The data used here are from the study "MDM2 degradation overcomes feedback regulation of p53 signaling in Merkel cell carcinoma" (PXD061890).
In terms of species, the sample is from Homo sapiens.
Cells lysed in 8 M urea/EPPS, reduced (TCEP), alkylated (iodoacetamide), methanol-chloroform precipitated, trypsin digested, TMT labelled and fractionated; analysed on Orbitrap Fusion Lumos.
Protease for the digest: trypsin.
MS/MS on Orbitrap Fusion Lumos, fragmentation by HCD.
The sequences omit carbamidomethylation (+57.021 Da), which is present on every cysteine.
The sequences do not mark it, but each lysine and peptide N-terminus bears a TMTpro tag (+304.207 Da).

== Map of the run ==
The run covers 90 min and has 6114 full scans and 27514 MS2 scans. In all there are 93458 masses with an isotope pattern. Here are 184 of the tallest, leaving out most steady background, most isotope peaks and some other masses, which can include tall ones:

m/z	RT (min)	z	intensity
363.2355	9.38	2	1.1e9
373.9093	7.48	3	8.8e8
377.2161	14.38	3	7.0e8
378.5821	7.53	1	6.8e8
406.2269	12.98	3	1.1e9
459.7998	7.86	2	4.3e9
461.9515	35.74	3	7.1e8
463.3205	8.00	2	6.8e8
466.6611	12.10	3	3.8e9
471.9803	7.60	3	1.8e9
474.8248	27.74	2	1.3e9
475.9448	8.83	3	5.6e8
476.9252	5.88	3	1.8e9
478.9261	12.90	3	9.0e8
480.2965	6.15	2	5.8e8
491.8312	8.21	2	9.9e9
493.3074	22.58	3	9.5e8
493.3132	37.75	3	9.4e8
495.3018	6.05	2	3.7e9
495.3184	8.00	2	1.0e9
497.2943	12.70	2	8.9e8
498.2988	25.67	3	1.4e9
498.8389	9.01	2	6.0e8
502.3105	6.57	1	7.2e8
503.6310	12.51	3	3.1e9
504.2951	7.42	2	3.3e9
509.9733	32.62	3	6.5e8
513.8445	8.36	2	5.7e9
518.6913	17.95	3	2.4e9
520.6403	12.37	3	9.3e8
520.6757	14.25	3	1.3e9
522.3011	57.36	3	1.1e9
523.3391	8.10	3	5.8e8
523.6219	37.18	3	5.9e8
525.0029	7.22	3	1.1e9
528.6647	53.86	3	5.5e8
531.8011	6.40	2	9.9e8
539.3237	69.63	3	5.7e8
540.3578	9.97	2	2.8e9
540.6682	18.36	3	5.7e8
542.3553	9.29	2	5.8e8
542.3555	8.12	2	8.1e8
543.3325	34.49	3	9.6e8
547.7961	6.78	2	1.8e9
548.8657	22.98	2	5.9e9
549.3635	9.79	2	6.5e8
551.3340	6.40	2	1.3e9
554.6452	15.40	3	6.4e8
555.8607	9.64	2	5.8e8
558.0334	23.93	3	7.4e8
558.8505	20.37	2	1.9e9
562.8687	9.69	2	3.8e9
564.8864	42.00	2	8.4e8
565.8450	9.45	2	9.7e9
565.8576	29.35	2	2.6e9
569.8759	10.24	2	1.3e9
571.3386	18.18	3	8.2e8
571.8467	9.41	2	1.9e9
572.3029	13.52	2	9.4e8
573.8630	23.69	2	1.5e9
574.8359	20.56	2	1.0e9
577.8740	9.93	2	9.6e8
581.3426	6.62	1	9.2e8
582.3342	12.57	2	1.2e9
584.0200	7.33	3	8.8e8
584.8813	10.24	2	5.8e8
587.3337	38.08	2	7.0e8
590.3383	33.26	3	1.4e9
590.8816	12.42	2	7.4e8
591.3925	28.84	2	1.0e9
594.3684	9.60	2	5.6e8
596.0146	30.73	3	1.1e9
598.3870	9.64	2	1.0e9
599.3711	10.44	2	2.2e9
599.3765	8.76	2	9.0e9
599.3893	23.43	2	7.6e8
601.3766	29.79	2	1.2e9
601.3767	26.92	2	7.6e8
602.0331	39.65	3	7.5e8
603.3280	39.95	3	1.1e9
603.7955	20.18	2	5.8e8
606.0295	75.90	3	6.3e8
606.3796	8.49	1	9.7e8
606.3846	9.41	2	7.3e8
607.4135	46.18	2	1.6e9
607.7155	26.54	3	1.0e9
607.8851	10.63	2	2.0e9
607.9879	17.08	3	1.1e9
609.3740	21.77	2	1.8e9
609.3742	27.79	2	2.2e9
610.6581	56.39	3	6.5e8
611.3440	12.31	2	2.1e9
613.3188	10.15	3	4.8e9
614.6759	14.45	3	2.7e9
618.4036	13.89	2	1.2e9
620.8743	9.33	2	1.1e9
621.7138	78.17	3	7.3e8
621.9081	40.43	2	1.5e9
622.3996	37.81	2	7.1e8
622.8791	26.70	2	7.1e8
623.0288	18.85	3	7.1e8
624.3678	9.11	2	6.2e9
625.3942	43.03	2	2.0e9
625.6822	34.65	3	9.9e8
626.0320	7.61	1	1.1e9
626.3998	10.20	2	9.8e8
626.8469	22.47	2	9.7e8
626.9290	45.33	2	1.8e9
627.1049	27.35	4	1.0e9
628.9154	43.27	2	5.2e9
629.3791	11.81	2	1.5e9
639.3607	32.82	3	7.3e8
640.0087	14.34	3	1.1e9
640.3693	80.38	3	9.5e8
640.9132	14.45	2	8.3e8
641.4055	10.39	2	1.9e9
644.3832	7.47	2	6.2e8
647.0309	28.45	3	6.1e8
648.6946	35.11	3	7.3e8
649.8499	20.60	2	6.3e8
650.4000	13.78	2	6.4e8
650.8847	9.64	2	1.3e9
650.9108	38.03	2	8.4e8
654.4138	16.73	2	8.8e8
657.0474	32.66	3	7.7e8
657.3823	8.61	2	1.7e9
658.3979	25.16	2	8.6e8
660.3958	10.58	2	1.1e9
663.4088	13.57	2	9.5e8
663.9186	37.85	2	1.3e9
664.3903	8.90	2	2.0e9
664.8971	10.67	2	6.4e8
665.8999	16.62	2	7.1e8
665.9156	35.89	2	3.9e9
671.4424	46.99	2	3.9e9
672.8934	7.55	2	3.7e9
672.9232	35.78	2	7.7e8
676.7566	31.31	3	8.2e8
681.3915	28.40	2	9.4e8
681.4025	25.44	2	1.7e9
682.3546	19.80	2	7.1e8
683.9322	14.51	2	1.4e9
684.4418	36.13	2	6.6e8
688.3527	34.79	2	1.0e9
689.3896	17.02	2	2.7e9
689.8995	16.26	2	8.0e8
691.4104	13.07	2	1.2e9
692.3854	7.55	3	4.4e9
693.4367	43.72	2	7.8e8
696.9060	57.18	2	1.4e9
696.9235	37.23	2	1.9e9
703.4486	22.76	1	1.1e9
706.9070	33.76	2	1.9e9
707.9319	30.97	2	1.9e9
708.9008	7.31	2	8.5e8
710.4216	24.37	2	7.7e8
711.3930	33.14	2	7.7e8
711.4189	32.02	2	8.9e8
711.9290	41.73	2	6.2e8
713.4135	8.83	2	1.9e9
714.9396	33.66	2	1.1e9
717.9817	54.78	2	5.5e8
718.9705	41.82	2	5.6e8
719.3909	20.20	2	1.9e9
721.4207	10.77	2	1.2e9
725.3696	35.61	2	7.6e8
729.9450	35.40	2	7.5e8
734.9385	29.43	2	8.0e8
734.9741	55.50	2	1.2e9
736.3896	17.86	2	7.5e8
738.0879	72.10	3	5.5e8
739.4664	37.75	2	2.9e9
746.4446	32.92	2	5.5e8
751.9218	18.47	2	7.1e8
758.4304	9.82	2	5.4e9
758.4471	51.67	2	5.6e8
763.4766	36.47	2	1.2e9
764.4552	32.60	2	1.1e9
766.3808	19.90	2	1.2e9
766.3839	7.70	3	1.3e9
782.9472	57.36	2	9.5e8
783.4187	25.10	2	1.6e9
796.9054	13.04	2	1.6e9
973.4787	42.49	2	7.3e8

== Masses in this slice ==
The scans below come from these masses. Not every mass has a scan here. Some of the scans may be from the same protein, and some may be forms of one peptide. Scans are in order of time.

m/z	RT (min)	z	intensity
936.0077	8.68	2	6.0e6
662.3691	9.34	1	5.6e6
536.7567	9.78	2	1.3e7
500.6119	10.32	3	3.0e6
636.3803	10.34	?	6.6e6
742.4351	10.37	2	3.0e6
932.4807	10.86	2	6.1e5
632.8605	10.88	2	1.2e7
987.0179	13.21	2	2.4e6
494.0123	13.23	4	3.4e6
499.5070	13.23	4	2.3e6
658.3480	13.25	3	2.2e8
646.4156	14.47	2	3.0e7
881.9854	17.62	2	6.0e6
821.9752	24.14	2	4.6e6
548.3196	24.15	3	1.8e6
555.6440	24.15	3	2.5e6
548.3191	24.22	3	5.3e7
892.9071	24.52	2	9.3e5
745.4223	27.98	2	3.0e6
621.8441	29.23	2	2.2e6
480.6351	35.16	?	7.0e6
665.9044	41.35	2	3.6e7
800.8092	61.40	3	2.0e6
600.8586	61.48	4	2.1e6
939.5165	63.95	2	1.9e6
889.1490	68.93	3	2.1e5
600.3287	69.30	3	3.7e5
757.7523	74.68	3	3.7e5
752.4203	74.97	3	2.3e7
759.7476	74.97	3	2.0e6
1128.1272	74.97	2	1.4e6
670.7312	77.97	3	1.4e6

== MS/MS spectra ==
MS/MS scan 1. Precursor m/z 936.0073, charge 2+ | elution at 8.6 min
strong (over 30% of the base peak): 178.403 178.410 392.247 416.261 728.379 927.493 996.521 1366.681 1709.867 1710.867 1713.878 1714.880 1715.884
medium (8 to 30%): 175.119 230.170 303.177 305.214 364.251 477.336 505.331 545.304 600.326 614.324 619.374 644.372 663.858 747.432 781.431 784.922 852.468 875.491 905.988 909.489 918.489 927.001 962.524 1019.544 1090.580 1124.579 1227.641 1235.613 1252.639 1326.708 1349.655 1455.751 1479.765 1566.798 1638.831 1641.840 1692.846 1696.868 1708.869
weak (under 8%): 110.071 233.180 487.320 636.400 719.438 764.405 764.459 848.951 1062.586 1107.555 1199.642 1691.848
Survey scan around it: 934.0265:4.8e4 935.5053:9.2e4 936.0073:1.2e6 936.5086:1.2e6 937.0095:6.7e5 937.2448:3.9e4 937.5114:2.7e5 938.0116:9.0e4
Plausible peptides: {"SINQQSGAHVELQR": "99%"}
Protein: Far upstream element-binding protein 3 (FUBP3, Q96I24)
Fragment matches:
175.119,y1
303.177,y2
416.261,y3
545.304,y4
644.372,y5
781.431,y6
852.468,y7
909.489,y8
996.521,y9
1124.579,y10
1252.639,y11
1366.681,y12
1479.765,y13
392.247,b1
505.331,b2
619.374,b3
747.432,b4
875.491,b5
962.524,b6
1019.544,b7
1090.580,b8
1227.641,b9
614.324,b9(2+)
1326.708,b10
663.858,b10(2+)
1455.751,b11
728.379,b11(2+)
784.922,b12(2+)
848.951,b13(2+)
764.405,y6-NH3
1107.555,y10-NH3
1235.613,y11-NH3
1349.655,y12-NH3
487.320,b2-H2O
364.251,a1
477.336,a2
719.438,a4
1062.586,a8
1199.642,a9
927.001,precursor-H2O(2+)
927.493,precursor-NH3(2+)
110.071,Imm-H
305.214,cleaved tag

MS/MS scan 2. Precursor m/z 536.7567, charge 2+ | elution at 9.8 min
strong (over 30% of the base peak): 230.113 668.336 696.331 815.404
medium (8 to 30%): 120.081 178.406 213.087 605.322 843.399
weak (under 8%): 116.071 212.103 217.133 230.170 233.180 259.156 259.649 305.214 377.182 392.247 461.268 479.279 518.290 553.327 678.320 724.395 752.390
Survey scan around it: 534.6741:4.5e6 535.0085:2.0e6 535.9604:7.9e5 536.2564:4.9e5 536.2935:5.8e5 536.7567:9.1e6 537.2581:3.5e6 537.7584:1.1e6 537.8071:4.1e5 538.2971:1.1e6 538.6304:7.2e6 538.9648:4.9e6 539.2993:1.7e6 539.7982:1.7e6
Plausible peptides: {"SSGCFPN": "95%"}
Protein: Far upstream element-binding protein 3 (FUBP3, Q96I24)
Fragment matches:
230.113,y2
377.182,y3
392.247,b1
479.279,b2
696.331,b4
843.399,b5
212.103,y2-H2O
213.087,y2-NH3
461.268,b2-H2O
518.290,b3-H2O
678.320,b4-H2O
668.336,a4
815.404,a5
120.081,Imm-F
305.214,cleaved tag

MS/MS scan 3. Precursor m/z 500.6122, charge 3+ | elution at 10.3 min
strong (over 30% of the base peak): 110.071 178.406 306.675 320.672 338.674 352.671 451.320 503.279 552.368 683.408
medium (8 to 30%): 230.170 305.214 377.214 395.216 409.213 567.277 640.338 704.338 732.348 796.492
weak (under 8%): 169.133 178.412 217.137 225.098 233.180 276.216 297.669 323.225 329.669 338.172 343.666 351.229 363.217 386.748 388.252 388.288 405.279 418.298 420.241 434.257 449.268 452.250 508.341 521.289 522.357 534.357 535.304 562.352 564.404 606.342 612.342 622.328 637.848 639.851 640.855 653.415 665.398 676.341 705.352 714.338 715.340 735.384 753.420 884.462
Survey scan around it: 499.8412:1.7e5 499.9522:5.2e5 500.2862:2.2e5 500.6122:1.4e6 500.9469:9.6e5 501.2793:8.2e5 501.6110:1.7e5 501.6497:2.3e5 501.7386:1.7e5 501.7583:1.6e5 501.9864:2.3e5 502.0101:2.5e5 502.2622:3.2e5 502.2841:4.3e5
Plausible peptides: {"M[+15.9949]DHLMTK": "99%"}
Protein: FK506-binding protein 15 (FKBP15, Q5T1M5)
Fragment matches:
451.320,y1
552.368,y2
683.408,y3
796.492,y4
452.250,b1
567.277,b2
704.338,b3
352.671,b3(2+)
409.213,b4(2+)
534.357,y2-H2O
665.398,y3-H2O
503.279,b2-CH4SO
640.338,b3-CH4SO
343.666,b3-H2O(2+)
753.420,b4-CH4SO
884.462,b5-CH4SO
676.341,a3
110.071,Imm-H
305.214,cleaved tag

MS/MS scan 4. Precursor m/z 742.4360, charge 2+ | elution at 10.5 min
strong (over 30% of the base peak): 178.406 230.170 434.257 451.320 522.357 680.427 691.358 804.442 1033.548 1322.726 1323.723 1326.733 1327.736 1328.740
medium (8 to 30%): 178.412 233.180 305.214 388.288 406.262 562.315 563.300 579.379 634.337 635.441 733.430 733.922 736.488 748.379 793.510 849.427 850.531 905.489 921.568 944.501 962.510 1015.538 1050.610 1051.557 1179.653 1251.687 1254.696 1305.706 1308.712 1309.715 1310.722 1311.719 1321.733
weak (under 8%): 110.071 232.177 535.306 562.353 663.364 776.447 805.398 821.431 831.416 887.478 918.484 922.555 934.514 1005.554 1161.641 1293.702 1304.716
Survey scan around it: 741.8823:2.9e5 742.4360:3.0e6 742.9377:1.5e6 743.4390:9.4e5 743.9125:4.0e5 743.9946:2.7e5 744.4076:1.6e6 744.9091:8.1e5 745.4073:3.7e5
Plausible peptides: {"EEANTIAK": "99%"}
Protein: Carboxy-terminal domain RNA polymerase II polypeptide A small phosphatase 2 (CTDSP2, O14595)
Fragment matches:
451.320,y1
522.357,y2
635.441,y3
736.488,y4
850.531,y5
921.568,y6
1050.610,y7
434.257,b1
563.300,b2
634.337,b3
748.379,b4
849.427,b5
962.510,b6
1033.548,b7
831.416,b5-H2O
944.501,b6-H2O
1015.538,b7-H2O
406.262,a1
535.306,a2
821.431,a5
934.514,a6
1005.554,a7
733.430,precursor-H2O(2+)
733.922,precursor-NH3(2+)
305.214,cleaved tag

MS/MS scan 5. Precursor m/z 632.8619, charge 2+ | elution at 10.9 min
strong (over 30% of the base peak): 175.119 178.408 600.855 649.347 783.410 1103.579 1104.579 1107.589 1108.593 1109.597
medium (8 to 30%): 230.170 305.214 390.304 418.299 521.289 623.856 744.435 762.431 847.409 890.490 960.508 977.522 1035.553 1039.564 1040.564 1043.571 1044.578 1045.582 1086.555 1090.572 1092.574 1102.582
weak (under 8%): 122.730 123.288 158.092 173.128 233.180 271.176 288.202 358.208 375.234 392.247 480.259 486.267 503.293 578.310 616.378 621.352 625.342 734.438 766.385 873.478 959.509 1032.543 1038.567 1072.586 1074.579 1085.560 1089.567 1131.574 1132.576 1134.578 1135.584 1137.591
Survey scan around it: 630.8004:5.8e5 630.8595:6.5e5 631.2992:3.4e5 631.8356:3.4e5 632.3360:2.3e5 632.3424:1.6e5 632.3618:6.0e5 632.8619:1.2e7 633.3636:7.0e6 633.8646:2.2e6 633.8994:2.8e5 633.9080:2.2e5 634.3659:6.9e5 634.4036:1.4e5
Plausible peptides: {"SEGAIQSLR": "99%"}
Protein: Unhealthy ribosome biogenesis protein 2 homolog (URB2, Q14146)
Fragment matches:
175.119,y1
288.202,y2
375.234,y3
503.293,y4
616.378,y5
744.435,y7
873.478,y8
392.247,b1
521.289,b2
578.310,b3
649.347,b4
762.431,b5
890.490,b6
977.522,b7
158.092,y1-NH3
271.176,y2-NH3
358.208,y3-NH3
486.267,y4-NH3
959.509,b7-H2O
1072.586,b8-H2O
621.352,a4
734.438,a5
623.856,precursor-H2O(2+)
305.214,cleaved tag

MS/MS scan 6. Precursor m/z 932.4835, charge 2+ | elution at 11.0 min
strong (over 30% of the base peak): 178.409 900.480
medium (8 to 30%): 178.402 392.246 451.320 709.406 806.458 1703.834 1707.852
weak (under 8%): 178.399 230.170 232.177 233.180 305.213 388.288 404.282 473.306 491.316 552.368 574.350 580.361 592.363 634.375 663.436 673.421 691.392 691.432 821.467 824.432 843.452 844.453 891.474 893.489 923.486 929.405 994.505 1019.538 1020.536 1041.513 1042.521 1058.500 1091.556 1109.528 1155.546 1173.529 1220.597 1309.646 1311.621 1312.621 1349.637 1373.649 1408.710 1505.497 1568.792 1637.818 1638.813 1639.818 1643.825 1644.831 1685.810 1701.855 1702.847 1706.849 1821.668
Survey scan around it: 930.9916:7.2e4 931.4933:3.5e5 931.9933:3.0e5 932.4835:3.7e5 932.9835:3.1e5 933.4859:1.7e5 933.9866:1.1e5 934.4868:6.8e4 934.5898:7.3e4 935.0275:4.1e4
Plausible peptides: {"SVTVDSM[+15.9949]DEEK": "99%"}
Protein: Transcription initiation factor IIE subunit beta (GTF2E2, P29084)
Fragment matches:
451.320,y1
580.361,y2
709.406,y3
824.432,y4
1058.500,y6
1173.529,y7
1373.649,y9
392.246,b1
491.316,b2
592.363,b3
691.432,b4
806.458,b5
893.489,b6
1155.546,b8
691.392,y3-H2O
994.505,y6-CH4SO
1109.528,y7-CH4SO
1309.646,y9-CH4SO
1408.710,y10-CH4SO
473.306,b2-H2O
574.350,b3-H2O
673.421,b4-H2O
1091.556,b8-CH4SO
1220.597,b9-CH4SO
1349.637,b10-CH4SO
663.436,a4
900.480,precursor-CH4SO(2+)
305.213,cleaved tag

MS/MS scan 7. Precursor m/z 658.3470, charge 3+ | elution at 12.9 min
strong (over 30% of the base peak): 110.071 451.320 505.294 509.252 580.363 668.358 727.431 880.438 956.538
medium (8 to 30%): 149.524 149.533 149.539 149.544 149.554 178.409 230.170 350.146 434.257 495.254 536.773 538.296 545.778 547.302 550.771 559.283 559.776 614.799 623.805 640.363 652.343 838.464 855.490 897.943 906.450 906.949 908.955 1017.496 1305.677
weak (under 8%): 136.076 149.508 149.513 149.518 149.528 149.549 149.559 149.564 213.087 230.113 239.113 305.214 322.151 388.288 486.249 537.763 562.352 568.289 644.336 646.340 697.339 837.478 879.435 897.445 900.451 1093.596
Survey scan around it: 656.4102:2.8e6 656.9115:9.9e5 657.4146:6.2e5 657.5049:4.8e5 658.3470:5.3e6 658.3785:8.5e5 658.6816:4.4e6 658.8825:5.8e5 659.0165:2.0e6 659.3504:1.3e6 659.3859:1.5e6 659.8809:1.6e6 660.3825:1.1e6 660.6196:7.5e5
Plausible peptides: {"EAYPDHTQFEK": "99%"}
Protein: Thymocyte nuclear protein 1 (THYN1, Q9P016)
Fragment matches:
451.320,y1
580.363,y2
727.431,y3
855.490,y4
956.538,y5
1093.596,y6
547.302,y6(2+)
1305.677,y8
434.257,b1
505.294,b2
668.358,b3
880.438,b5
1017.496,b6
509.252,b6(2+)
559.776,b7(2+)
623.805,b8(2+)
697.339,b9(2+)
562.352,y2-H2O
837.478,y4-H2O
838.464,y4-NH3
538.296,y6-H2O(2+)
644.336,y8-H2O(2+)
550.771,b7-H2O(2+)
614.799,b8-H2O(2+)
640.363,a3
652.343,precursor-H2O(3+)
213.087,int. PD
230.113,int. TQ
239.113,int. HT
350.146,int. PDH
110.071,Imm-H
136.076,Imm-Y
305.214,cleaved tag

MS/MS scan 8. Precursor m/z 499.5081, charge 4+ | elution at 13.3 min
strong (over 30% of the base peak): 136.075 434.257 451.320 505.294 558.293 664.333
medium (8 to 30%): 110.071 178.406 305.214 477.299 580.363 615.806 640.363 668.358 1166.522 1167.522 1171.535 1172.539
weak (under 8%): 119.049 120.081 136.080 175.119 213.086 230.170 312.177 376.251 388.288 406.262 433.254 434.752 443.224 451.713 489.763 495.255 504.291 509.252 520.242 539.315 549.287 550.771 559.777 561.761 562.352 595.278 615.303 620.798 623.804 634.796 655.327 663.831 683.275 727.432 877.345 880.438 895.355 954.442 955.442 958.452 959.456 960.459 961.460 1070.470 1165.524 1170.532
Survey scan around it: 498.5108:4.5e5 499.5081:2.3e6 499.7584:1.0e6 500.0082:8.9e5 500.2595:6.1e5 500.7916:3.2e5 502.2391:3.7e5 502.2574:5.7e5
Plausible peptides: unassigned

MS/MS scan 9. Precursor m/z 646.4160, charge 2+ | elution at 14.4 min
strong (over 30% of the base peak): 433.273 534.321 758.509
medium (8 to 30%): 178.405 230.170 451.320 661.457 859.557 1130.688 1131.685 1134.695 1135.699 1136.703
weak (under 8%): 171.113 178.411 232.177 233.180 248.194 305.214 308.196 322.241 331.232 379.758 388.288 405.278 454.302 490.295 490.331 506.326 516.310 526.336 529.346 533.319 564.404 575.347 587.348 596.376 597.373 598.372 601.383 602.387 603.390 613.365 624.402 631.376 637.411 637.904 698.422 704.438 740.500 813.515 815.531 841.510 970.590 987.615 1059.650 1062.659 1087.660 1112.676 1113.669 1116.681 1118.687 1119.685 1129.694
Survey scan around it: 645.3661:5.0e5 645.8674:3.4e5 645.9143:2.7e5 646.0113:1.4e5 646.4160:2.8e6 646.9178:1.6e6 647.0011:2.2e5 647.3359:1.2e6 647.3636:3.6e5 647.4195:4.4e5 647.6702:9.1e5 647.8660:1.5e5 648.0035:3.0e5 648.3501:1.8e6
Plausible peptides: {"AASPPLK": "90%"}
Protein: E3 ubiquitin-protein ligase DTX3L (DTX3L, Q8TDB6)
Fragment matches:
451.320,y1
564.404,y2
661.457,y3
758.509,y4
379.758,y4(2+)
534.321,b3
631.376,b4
841.510,b6
740.500,y4-H2O
516.310,b3-H2O
613.365,b4-H2O
506.326,a3
813.515,a6
637.411,precursor-H2O(2+)
637.904,precursor-NH3(2+)
308.196,int. PPL
305.214,cleaved tag

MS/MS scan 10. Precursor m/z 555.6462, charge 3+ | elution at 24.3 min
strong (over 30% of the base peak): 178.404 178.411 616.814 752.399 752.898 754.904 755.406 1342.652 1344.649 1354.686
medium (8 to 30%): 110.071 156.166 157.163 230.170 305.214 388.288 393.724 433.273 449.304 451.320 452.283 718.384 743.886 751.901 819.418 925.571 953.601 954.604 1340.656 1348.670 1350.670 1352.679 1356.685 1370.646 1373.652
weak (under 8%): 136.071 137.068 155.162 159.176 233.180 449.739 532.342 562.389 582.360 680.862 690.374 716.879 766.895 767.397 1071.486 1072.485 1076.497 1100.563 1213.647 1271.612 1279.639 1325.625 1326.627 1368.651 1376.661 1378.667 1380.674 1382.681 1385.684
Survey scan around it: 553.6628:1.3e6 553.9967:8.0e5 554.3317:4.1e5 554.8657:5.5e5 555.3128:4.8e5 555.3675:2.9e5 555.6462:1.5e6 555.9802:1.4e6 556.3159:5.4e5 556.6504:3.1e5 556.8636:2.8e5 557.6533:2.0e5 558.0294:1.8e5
Plausible peptides: unknown

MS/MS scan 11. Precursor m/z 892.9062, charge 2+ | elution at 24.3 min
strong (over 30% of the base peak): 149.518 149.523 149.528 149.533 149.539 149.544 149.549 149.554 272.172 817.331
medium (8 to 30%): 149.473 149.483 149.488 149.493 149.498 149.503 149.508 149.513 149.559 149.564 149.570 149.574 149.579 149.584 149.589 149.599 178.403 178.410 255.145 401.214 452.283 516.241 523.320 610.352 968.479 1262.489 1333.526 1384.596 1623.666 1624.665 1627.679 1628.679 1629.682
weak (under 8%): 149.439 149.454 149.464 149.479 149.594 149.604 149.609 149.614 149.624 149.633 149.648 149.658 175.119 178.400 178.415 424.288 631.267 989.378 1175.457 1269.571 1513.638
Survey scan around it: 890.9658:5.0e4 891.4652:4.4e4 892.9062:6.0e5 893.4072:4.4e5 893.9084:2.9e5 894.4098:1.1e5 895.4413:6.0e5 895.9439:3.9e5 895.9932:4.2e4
Plausible peptides: {"FASWGDGEDDEPR": "99%"}
Protein: Neurogenic differentiation factor 2 (NEUROD2, Q15784)
Fragment matches:
175.119,y1
272.172,y2
401.214,y3
516.241,y4
631.267,y5
817.331,y7
989.378,y9
1175.457,y10
1262.489,y11
1333.526,y12
452.283,b1
523.320,b2
610.352,b3
968.479,b6
1269.571,b9
1384.596,b10
1513.638,b11
255.145,y2-NH3
424.288,a1

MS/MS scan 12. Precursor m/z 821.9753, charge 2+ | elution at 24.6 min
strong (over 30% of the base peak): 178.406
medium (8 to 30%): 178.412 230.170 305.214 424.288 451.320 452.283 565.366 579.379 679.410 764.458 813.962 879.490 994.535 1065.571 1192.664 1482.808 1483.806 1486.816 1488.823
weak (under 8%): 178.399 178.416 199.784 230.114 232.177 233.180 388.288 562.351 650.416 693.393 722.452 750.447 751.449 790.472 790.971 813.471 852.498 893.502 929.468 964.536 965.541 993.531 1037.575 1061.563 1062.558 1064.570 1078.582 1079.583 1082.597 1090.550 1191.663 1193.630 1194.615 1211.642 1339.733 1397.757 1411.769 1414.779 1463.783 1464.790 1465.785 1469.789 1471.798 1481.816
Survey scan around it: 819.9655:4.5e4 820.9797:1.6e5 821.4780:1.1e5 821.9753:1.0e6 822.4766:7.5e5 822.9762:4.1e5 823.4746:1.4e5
Plausible peptides: {"FLNAENAQK": "99%"}
Protein: Ran-specific GTPase-activating protein (RANBP1, P43487)
Fragment matches:
451.320,y1
579.379,y2
650.416,y3
764.458,y4
893.502,y5
964.536,y6
1078.582,y7
1191.663,y8
452.283,b1
565.366,b2
679.410,b3
750.447,b4
879.490,b5
993.531,b6
1064.570,b7
562.351,y2-NH3
1061.563,y7-NH3
424.288,a1
722.452,a4
965.541,a6
305.214,cleaved tag
994.535,b6 M+1
1062.558,y7-NH3 M+1

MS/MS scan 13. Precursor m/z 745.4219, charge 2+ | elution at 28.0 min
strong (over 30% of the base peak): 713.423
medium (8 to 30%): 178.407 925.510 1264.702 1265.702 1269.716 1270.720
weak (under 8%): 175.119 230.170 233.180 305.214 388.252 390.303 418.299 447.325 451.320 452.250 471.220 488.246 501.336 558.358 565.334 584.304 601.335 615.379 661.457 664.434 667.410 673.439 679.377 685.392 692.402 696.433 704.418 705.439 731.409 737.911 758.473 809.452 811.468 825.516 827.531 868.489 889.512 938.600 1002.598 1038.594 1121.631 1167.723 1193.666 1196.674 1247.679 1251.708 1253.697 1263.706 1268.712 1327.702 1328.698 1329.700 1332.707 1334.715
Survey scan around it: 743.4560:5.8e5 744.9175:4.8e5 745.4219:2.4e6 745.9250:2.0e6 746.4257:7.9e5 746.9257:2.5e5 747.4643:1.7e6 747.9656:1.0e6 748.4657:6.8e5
Plausible peptides: {"M[+15.9949]IGGPILPSER": "90%"}
Protein: Alpha-aminoadipic semialdehyde dehydrogenase (ALDH7A1, P49419)
Fragment matches:
175.119,y1
488.246,y4
601.335,y5
811.468,y7
868.489,y8
925.510,y9
1038.594,y10
452.250,b1
565.334,b2
679.377,b4
889.512,b6
1002.598,b7
471.220,y4-NH3
584.304,y5-NH3
501.336,b2-CH4SO
558.358,b3-CH4SO
615.379,b4-CH4SO
825.516,b6-CH4SO
938.600,b7-CH4SO
713.423,precursor-CH4SO(2+)
305.214,cleaved tag

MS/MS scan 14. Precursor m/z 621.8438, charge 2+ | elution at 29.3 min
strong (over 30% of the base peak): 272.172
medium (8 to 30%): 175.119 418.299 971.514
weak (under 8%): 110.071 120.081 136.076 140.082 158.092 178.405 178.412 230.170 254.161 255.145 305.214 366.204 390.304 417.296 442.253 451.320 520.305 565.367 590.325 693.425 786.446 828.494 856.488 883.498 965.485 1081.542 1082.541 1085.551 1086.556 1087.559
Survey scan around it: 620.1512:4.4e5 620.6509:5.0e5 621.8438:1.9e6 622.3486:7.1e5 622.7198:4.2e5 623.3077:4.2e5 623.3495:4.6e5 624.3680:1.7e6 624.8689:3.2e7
Plausible peptides: {"LFQYDPR": "98%"}
Protein: Cyclic GMP-AMP phosphodiesterase SMPDL3A (SMPDL3A, Q92484)
Fragment matches:
175.119,y1
272.172,y2
418.299,b1
565.367,b2
693.425,b3
856.488,b4
971.514,b5
158.092,y1-NH3
254.161,y2-H2O
255.145,y2-NH3
390.304,a1
828.494,a4
120.081,Imm-F
136.076,Imm-Y
305.214,cleaved tag

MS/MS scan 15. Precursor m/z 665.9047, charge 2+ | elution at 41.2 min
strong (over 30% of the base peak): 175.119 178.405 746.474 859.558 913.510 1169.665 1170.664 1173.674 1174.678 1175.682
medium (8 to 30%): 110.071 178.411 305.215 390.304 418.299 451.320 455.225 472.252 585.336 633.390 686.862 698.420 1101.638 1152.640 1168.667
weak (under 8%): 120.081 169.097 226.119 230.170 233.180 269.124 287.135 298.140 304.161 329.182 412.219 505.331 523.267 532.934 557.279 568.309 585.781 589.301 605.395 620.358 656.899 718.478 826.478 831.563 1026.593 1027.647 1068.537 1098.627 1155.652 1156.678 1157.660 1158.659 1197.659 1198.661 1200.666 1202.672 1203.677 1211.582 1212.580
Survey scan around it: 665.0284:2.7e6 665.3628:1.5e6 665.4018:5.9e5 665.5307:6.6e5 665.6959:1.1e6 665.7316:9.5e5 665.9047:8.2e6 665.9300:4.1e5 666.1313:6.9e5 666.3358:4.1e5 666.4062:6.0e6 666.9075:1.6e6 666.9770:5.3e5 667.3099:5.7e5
Plausible peptides: {"LSQLLPAER": "99%"}
Protein: Sorting nexin-15 (SNX15, Q9NRS6)
Fragment matches:
175.119,y1
304.161,y2
472.252,y4
585.336,y5
698.420,y6
826.478,y7
913.510,y8
418.299,b1
505.331,b2
633.390,b3
746.474,b4
859.558,b5
1027.647,b7
287.135,y2-NH3
455.225,y4-NH3
568.309,y5-NH3
390.304,a1
605.395,a3
718.478,a4
831.563,a5
656.899,precursor-H2O(2+)
298.140,int. PAE
329.182,int. SQL
305.215,cleaved tag

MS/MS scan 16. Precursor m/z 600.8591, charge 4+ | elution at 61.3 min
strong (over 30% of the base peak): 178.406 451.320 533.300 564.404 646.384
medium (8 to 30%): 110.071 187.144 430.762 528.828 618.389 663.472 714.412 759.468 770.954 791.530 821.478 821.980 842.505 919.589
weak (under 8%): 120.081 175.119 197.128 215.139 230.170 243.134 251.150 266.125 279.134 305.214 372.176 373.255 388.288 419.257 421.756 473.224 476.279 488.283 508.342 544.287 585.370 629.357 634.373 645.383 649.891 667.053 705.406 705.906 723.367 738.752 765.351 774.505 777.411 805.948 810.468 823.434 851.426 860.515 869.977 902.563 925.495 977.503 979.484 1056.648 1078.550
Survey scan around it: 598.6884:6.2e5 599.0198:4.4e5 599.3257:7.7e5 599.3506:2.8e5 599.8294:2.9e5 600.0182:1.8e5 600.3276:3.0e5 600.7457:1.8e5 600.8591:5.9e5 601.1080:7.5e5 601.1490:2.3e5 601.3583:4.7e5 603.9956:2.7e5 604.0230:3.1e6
Plausible peptides: {"NGGLITLEELHQQVLK": "99%"}
Protein: Vacuolar-sorting protein SNF8 (SNF8, Q96H20)
Fragment matches:
451.320,y1
564.404,y2
663.472,y3
791.530,y4
919.589,y5
1056.648,y6
528.828,y6(2+)
585.370,y7(2+)
649.891,y8(2+)
714.412,y9(2+)
770.954,y10(2+)
821.478,y11(2+)
419.257,b1
476.279,b2
533.300,b3
646.384,b4
759.468,b5
860.515,b6
774.505,y4-NH3
902.563,y5-NH3
705.406,y9-H2O(2+)
705.906,y9-NH3(2+)
629.357,b4-NH3
842.505,b6-H2O
618.389,a4
187.144,int. IT-CO
197.128,int. IT-H2O
215.139,int. IT
243.134,int. LE
251.150,int. LH
266.125,int. HQ
372.176,int. LEE
473.224,int. TLEE
110.071,Imm-H
305.214,cleaved tag
821.980,y11(2+) M+1

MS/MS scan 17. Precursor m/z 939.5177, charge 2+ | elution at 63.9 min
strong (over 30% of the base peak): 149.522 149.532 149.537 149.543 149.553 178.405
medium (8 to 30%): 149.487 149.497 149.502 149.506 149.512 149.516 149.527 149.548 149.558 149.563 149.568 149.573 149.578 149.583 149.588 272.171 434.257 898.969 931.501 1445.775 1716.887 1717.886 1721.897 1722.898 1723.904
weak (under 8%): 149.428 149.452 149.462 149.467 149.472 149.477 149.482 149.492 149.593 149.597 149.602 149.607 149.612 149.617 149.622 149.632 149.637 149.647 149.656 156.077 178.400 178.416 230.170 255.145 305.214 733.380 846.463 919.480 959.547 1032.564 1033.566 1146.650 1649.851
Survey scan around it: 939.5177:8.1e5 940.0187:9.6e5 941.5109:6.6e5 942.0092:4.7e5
Plausible peptides: {"EGNQLLCFQVLPR": "90%"}
Protein: Unhealthy ribosome biogenesis protein 2 homolog (URB2, Q14146)
Fragment matches:
272.171,y2
919.480,y7
1032.564,y8
434.257,b1
733.380,b4
846.463,b5
959.547,b6
255.145,y2-NH3
305.214,cleaved tag

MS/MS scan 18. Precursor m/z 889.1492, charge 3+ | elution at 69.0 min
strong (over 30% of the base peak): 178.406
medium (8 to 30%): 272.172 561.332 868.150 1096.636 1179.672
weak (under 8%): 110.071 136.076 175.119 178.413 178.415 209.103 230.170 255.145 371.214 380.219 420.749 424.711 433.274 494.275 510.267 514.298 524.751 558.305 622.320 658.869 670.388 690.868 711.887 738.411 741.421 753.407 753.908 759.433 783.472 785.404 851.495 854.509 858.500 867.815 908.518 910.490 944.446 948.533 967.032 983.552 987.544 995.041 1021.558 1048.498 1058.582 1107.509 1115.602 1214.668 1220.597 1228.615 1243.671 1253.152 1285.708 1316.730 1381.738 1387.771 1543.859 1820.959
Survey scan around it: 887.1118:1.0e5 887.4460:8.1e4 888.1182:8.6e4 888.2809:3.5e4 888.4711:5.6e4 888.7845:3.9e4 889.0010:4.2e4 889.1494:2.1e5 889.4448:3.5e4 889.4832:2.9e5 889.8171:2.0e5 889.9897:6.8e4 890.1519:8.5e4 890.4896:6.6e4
Plausible peptides: {"GAQPTVEAGVAHM[+15.9949]IEALGVLEPR": "99%"}
Protein: DENN domain-containing protein 4B (DENND4B, O75064)
Fragment matches:
175.119,y1
272.172,y2
514.298,y4
670.388,y6
783.472,y7
854.509,y8
983.552,y9
1096.636,y10
1243.671,y11
690.868,y12(2+)
433.274,b2
561.332,b3
759.433,b5
858.500,b6
987.544,b7
1058.582,b8
1115.602,b9
1214.668,b10
1285.708,b11
711.887,b12(2+)
785.404,b13(2+)
255.145,y2-NH3
1179.672,y11-CH4SO
1316.730,y12-CH4SO
658.869,y12-CH4SO(2+)
1387.771,y13-CH4SO
1543.859,y15-CH4SO
741.421,b5-H2O
867.815,precursor-CH4SO(3+)
110.071,Imm-H

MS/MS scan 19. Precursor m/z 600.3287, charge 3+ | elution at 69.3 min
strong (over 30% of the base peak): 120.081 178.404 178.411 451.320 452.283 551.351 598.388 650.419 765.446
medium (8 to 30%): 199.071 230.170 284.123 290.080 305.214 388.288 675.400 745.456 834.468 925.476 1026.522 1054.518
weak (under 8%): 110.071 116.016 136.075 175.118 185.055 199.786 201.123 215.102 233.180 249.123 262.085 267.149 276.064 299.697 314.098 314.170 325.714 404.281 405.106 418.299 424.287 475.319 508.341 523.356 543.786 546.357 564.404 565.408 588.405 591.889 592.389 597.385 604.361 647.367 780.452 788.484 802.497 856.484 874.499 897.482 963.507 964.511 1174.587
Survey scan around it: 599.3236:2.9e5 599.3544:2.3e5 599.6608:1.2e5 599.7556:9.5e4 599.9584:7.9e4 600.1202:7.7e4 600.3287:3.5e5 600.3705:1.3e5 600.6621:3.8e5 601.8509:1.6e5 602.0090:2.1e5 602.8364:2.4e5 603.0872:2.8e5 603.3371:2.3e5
Plausible peptides: {"FVVDCEFFK": "99%"}
Protein: GPI inositol-deacylase (PGAP1, Q75T13)
Fragment matches:
451.320,y1
598.388,y2
299.697,y2(2+)
745.456,y3
874.499,y4
452.283,b1
551.351,b2
650.419,b3
765.446,b4
925.476,b5
1054.518,b6
856.484,y4-H2O
424.287,a1
523.356,a2
897.482,a5
1026.522,a6
215.102,int. VD
262.085,int. CE-CO
276.064,int. DC
290.080,int. CE
314.170,int. VVD
405.106,int. DCE
120.081,Imm-F
305.214,cleaved tag

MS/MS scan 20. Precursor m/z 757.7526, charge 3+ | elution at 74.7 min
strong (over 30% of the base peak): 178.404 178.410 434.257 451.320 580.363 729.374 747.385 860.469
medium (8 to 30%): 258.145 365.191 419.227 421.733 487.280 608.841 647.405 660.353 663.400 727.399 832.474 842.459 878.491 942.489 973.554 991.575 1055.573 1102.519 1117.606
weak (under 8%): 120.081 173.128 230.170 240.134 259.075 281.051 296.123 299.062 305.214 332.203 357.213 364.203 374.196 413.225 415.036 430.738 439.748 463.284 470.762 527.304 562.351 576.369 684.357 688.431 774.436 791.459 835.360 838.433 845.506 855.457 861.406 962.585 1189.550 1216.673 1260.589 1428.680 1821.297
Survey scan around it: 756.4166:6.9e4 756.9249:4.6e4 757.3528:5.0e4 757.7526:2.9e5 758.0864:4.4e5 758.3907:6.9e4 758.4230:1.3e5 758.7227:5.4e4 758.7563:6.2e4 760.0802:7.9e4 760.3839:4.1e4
Plausible peptides: none found

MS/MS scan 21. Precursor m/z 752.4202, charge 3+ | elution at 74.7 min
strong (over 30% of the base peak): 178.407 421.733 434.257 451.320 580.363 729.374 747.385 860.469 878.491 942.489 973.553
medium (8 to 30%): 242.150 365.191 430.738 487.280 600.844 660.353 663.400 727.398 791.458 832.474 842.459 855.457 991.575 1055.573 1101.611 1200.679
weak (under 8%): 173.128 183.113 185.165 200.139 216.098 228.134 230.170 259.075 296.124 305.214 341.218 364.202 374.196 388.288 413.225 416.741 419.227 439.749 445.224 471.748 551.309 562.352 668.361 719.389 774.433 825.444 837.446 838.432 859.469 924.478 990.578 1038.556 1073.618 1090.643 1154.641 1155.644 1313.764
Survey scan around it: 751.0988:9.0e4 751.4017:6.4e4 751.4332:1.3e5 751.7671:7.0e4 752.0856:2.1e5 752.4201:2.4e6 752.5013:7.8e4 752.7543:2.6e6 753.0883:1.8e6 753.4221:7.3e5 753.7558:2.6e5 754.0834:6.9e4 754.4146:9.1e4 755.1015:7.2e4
Plausible peptides: {"EPESILQVLSQM[+15.9949]EK": "99%"}
Protein: Aspartate aminotransferase, cytoplasmic (GOT1, P17174)
Fragment matches:
451.320,y1
580.363,y2
727.398,y3
364.202,y3(2+)
855.457,y4
942.489,y5
471.748,y5(2+)
1055.573,y6
1154.641,y7
434.257,b1
660.353,b3
747.385,b4
860.469,b5
973.553,b6
1101.611,b7
1200.679,b8
1313.764,b9
562.352,y2-H2O
663.400,y3-CH4SO
791.458,y4-CH4SO
837.446,y4-H2O
838.432,y4-NH3
419.227,y4-H2O(2+)
878.491,y5-CH4SO
924.478,y5-H2O
439.749,y5-CH4SO(2+)
991.575,y6-CH4SO
1038.556,y6-NH3
1090.643,y7-CH4SO
729.374,b4-H2O
842.459,b5-H2O
719.389,a4
832.474,a5
1073.618,a7
200.139,int. QV-CO
216.098,int. SQ
228.134,int. QV
242.150,int. LQ
341.218,int. LQV
668.361,int. PESILQ
305.214,cleaved tag
1155.644,y7 M+1

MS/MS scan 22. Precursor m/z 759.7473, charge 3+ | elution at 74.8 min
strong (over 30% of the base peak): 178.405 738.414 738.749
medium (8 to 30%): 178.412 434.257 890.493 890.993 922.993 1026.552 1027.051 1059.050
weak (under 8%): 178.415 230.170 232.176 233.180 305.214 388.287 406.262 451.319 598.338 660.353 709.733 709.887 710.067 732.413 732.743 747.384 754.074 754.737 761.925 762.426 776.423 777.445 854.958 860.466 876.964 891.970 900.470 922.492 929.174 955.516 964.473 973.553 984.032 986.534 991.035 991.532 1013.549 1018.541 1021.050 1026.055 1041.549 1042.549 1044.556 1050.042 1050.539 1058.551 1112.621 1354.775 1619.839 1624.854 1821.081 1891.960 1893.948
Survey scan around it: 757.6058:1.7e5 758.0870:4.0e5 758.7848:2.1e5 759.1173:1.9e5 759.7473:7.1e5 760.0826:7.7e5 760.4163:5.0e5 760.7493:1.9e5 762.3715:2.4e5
Plausible peptides: {"EPESILQVLSQM[+15.9949]EK plus a sodium ion in place of a proton (+21.982 Da), site not determined": "40%"}
Protein: Aspartate aminotransferase, cytoplasmic (GOT1, P17174), if the peptide is right
Fragment matches:
451.319,y1
964.473,y5
922.492,y13(2+)
434.257,b1
660.353,b3
747.384,b4
860.466,b5
973.553,b6
900.470,y5-CH4SO
1013.549,y6-CH4SO
1112.621,y7-CH4SO
890.493,y13-CH4SO(2+)
406.262,a1
738.414,precursor-CH4SO(3+)
754.074,precursor-NH3(3+)
305.214,cleaved tag
890.993,y13-CH4SO(2+) M+1
922.993,y13(2+) M+1

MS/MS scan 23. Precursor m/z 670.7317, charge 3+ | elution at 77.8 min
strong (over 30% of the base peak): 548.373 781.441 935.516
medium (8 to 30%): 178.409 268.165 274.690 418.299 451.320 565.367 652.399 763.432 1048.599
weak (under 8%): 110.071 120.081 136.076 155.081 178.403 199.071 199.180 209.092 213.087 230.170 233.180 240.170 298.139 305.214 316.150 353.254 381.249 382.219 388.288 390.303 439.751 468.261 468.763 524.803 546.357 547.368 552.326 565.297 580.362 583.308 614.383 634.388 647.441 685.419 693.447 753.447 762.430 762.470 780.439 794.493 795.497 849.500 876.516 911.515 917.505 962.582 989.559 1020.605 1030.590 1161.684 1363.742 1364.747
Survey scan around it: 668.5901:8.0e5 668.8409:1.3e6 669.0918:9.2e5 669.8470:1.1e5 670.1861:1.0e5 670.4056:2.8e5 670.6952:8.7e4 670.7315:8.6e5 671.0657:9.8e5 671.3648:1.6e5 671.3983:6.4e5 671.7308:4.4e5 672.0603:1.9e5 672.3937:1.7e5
Plausible peptides: {"LFSEPGLLSDVPK": "99%"}
Protein: Neurogenic differentiation factor 2 (NEUROD2, Q15784)
Fragment matches:
451.320,y1
548.373,y2
274.690,y2(2+)
647.441,y3
762.470,y4
849.500,y5
962.582,y6
418.299,b1
565.367,b2
652.399,b3
781.441,b4
935.516,b6
1048.599,b7
1161.684,b8
1363.742,b10
634.388,b3-H2O
763.432,b4-H2O
917.505,b6-H2O
1030.590,b7-H2O
390.303,a1
753.447,a4
1020.605,a7
155.081,int. PG
268.165,int. PGL
298.139,int. LSD-H2O
316.150,int. LSD
381.249,int. PGLL
583.308,int. PGLLSD
120.081,Imm-F
305.214,cleaved tag
1364.747,b10 M+1
Probably mixed in: LQSEINLLTLEK, 3+, precursor 670.41. Ions: b2 546.357, y2 580.362, y3 693.447, b4 762.430, y4 794.493, b6 989.559

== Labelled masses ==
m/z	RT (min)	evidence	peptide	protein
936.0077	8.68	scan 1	SINQQSGAHVELQR	FUBP3
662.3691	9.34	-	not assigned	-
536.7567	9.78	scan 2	SSGCFPN	FUBP3
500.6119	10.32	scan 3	M[+15.9949]DHLMTK	FKBP15
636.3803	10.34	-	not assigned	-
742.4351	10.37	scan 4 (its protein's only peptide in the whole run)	EEANTIAK	CTDSP2 (rests on one peptide)
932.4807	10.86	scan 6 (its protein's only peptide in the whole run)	SVTVDSM[+15.9949]DEEK	GTF2E2 (rests on one peptide)
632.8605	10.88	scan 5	SEGAIQSLR	URB2
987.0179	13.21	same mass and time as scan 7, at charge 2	EAYPDHTQFEK	THYN1
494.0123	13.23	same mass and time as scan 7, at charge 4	EAYPDHTQFEK	THYN1
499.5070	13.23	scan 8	not assigned	-
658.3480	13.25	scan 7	EAYPDHTQFEK	THYN1
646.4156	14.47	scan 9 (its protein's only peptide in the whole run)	AASPPLK	DTX3L (rests on one peptide)
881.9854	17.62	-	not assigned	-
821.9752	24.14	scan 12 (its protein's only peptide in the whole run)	FLNAENAQK	RANBP1 (rests on one peptide)
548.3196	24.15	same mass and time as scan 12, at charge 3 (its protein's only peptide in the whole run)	FLNAENAQK	RANBP1 (rests on one peptide)
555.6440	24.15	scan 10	not assigned	-
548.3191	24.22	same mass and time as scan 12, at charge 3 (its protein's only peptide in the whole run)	FLNAENAQK	RANBP1 (rests on one peptide)
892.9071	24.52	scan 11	FASWGDGEDDEPR	NEUROD2
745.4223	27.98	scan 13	M[+15.9949]IGGPILPSER	ALDH7A1
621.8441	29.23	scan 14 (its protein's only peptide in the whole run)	LFQYDPR	SMPDL3A (rests on one peptide)
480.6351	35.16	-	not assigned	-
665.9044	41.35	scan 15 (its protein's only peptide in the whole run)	LSQLLPAER	SNX15 (rests on one peptide)
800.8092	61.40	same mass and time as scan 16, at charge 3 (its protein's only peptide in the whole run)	NGGLITLEELHQQVLK	SNF8 (rests on one peptide)
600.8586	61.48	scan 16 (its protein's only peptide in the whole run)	NGGLITLEELHQQVLK	SNF8 (rests on one peptide)
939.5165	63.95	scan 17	EGNQLLCFQVLPR	URB2
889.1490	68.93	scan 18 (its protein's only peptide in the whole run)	GAQPTVEAGVAHM[+15.9949]IEALGVLEPR	DENND4B (rests on one peptide)
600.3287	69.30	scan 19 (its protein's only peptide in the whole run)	FVVDCEFFK	PGAP1 (rests on one peptide)
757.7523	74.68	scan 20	not assigned	-
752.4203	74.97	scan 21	EPESILQVLSQM[+15.9949]EK	GOT1
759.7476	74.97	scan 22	EPESILQVLSQM[+15.9949]EK plus a sodium ion in place of a proton (+21.982 Da), site not determined (only a guess)	GOT1, if the peptide is right
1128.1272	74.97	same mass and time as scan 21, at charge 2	EPESILQVLSQM[+15.9949]EK	GOT1
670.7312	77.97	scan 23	LFSEPGLLSDVPK	NEUROD2

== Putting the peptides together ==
- Scans 1 and 2: 2 peptides of Far upstream element-binding protein 3 (FUBP3, Q96I24). These scans cover residues 379-392 and 457-463 of its 572 residues.
- Scans 5 and 17: 2 peptides of Unhealthy ribosome biogenesis protein 2 homolog (URB2, Q14146). These scans cover residues 318-330 and 693-701 of its 1524 residues.
- Scans 11 and 23: 2 peptides of Neurogenic differentiation factor 2 (NEUROD2, Q15784). These scans cover residues 5-30 of its 382 residues.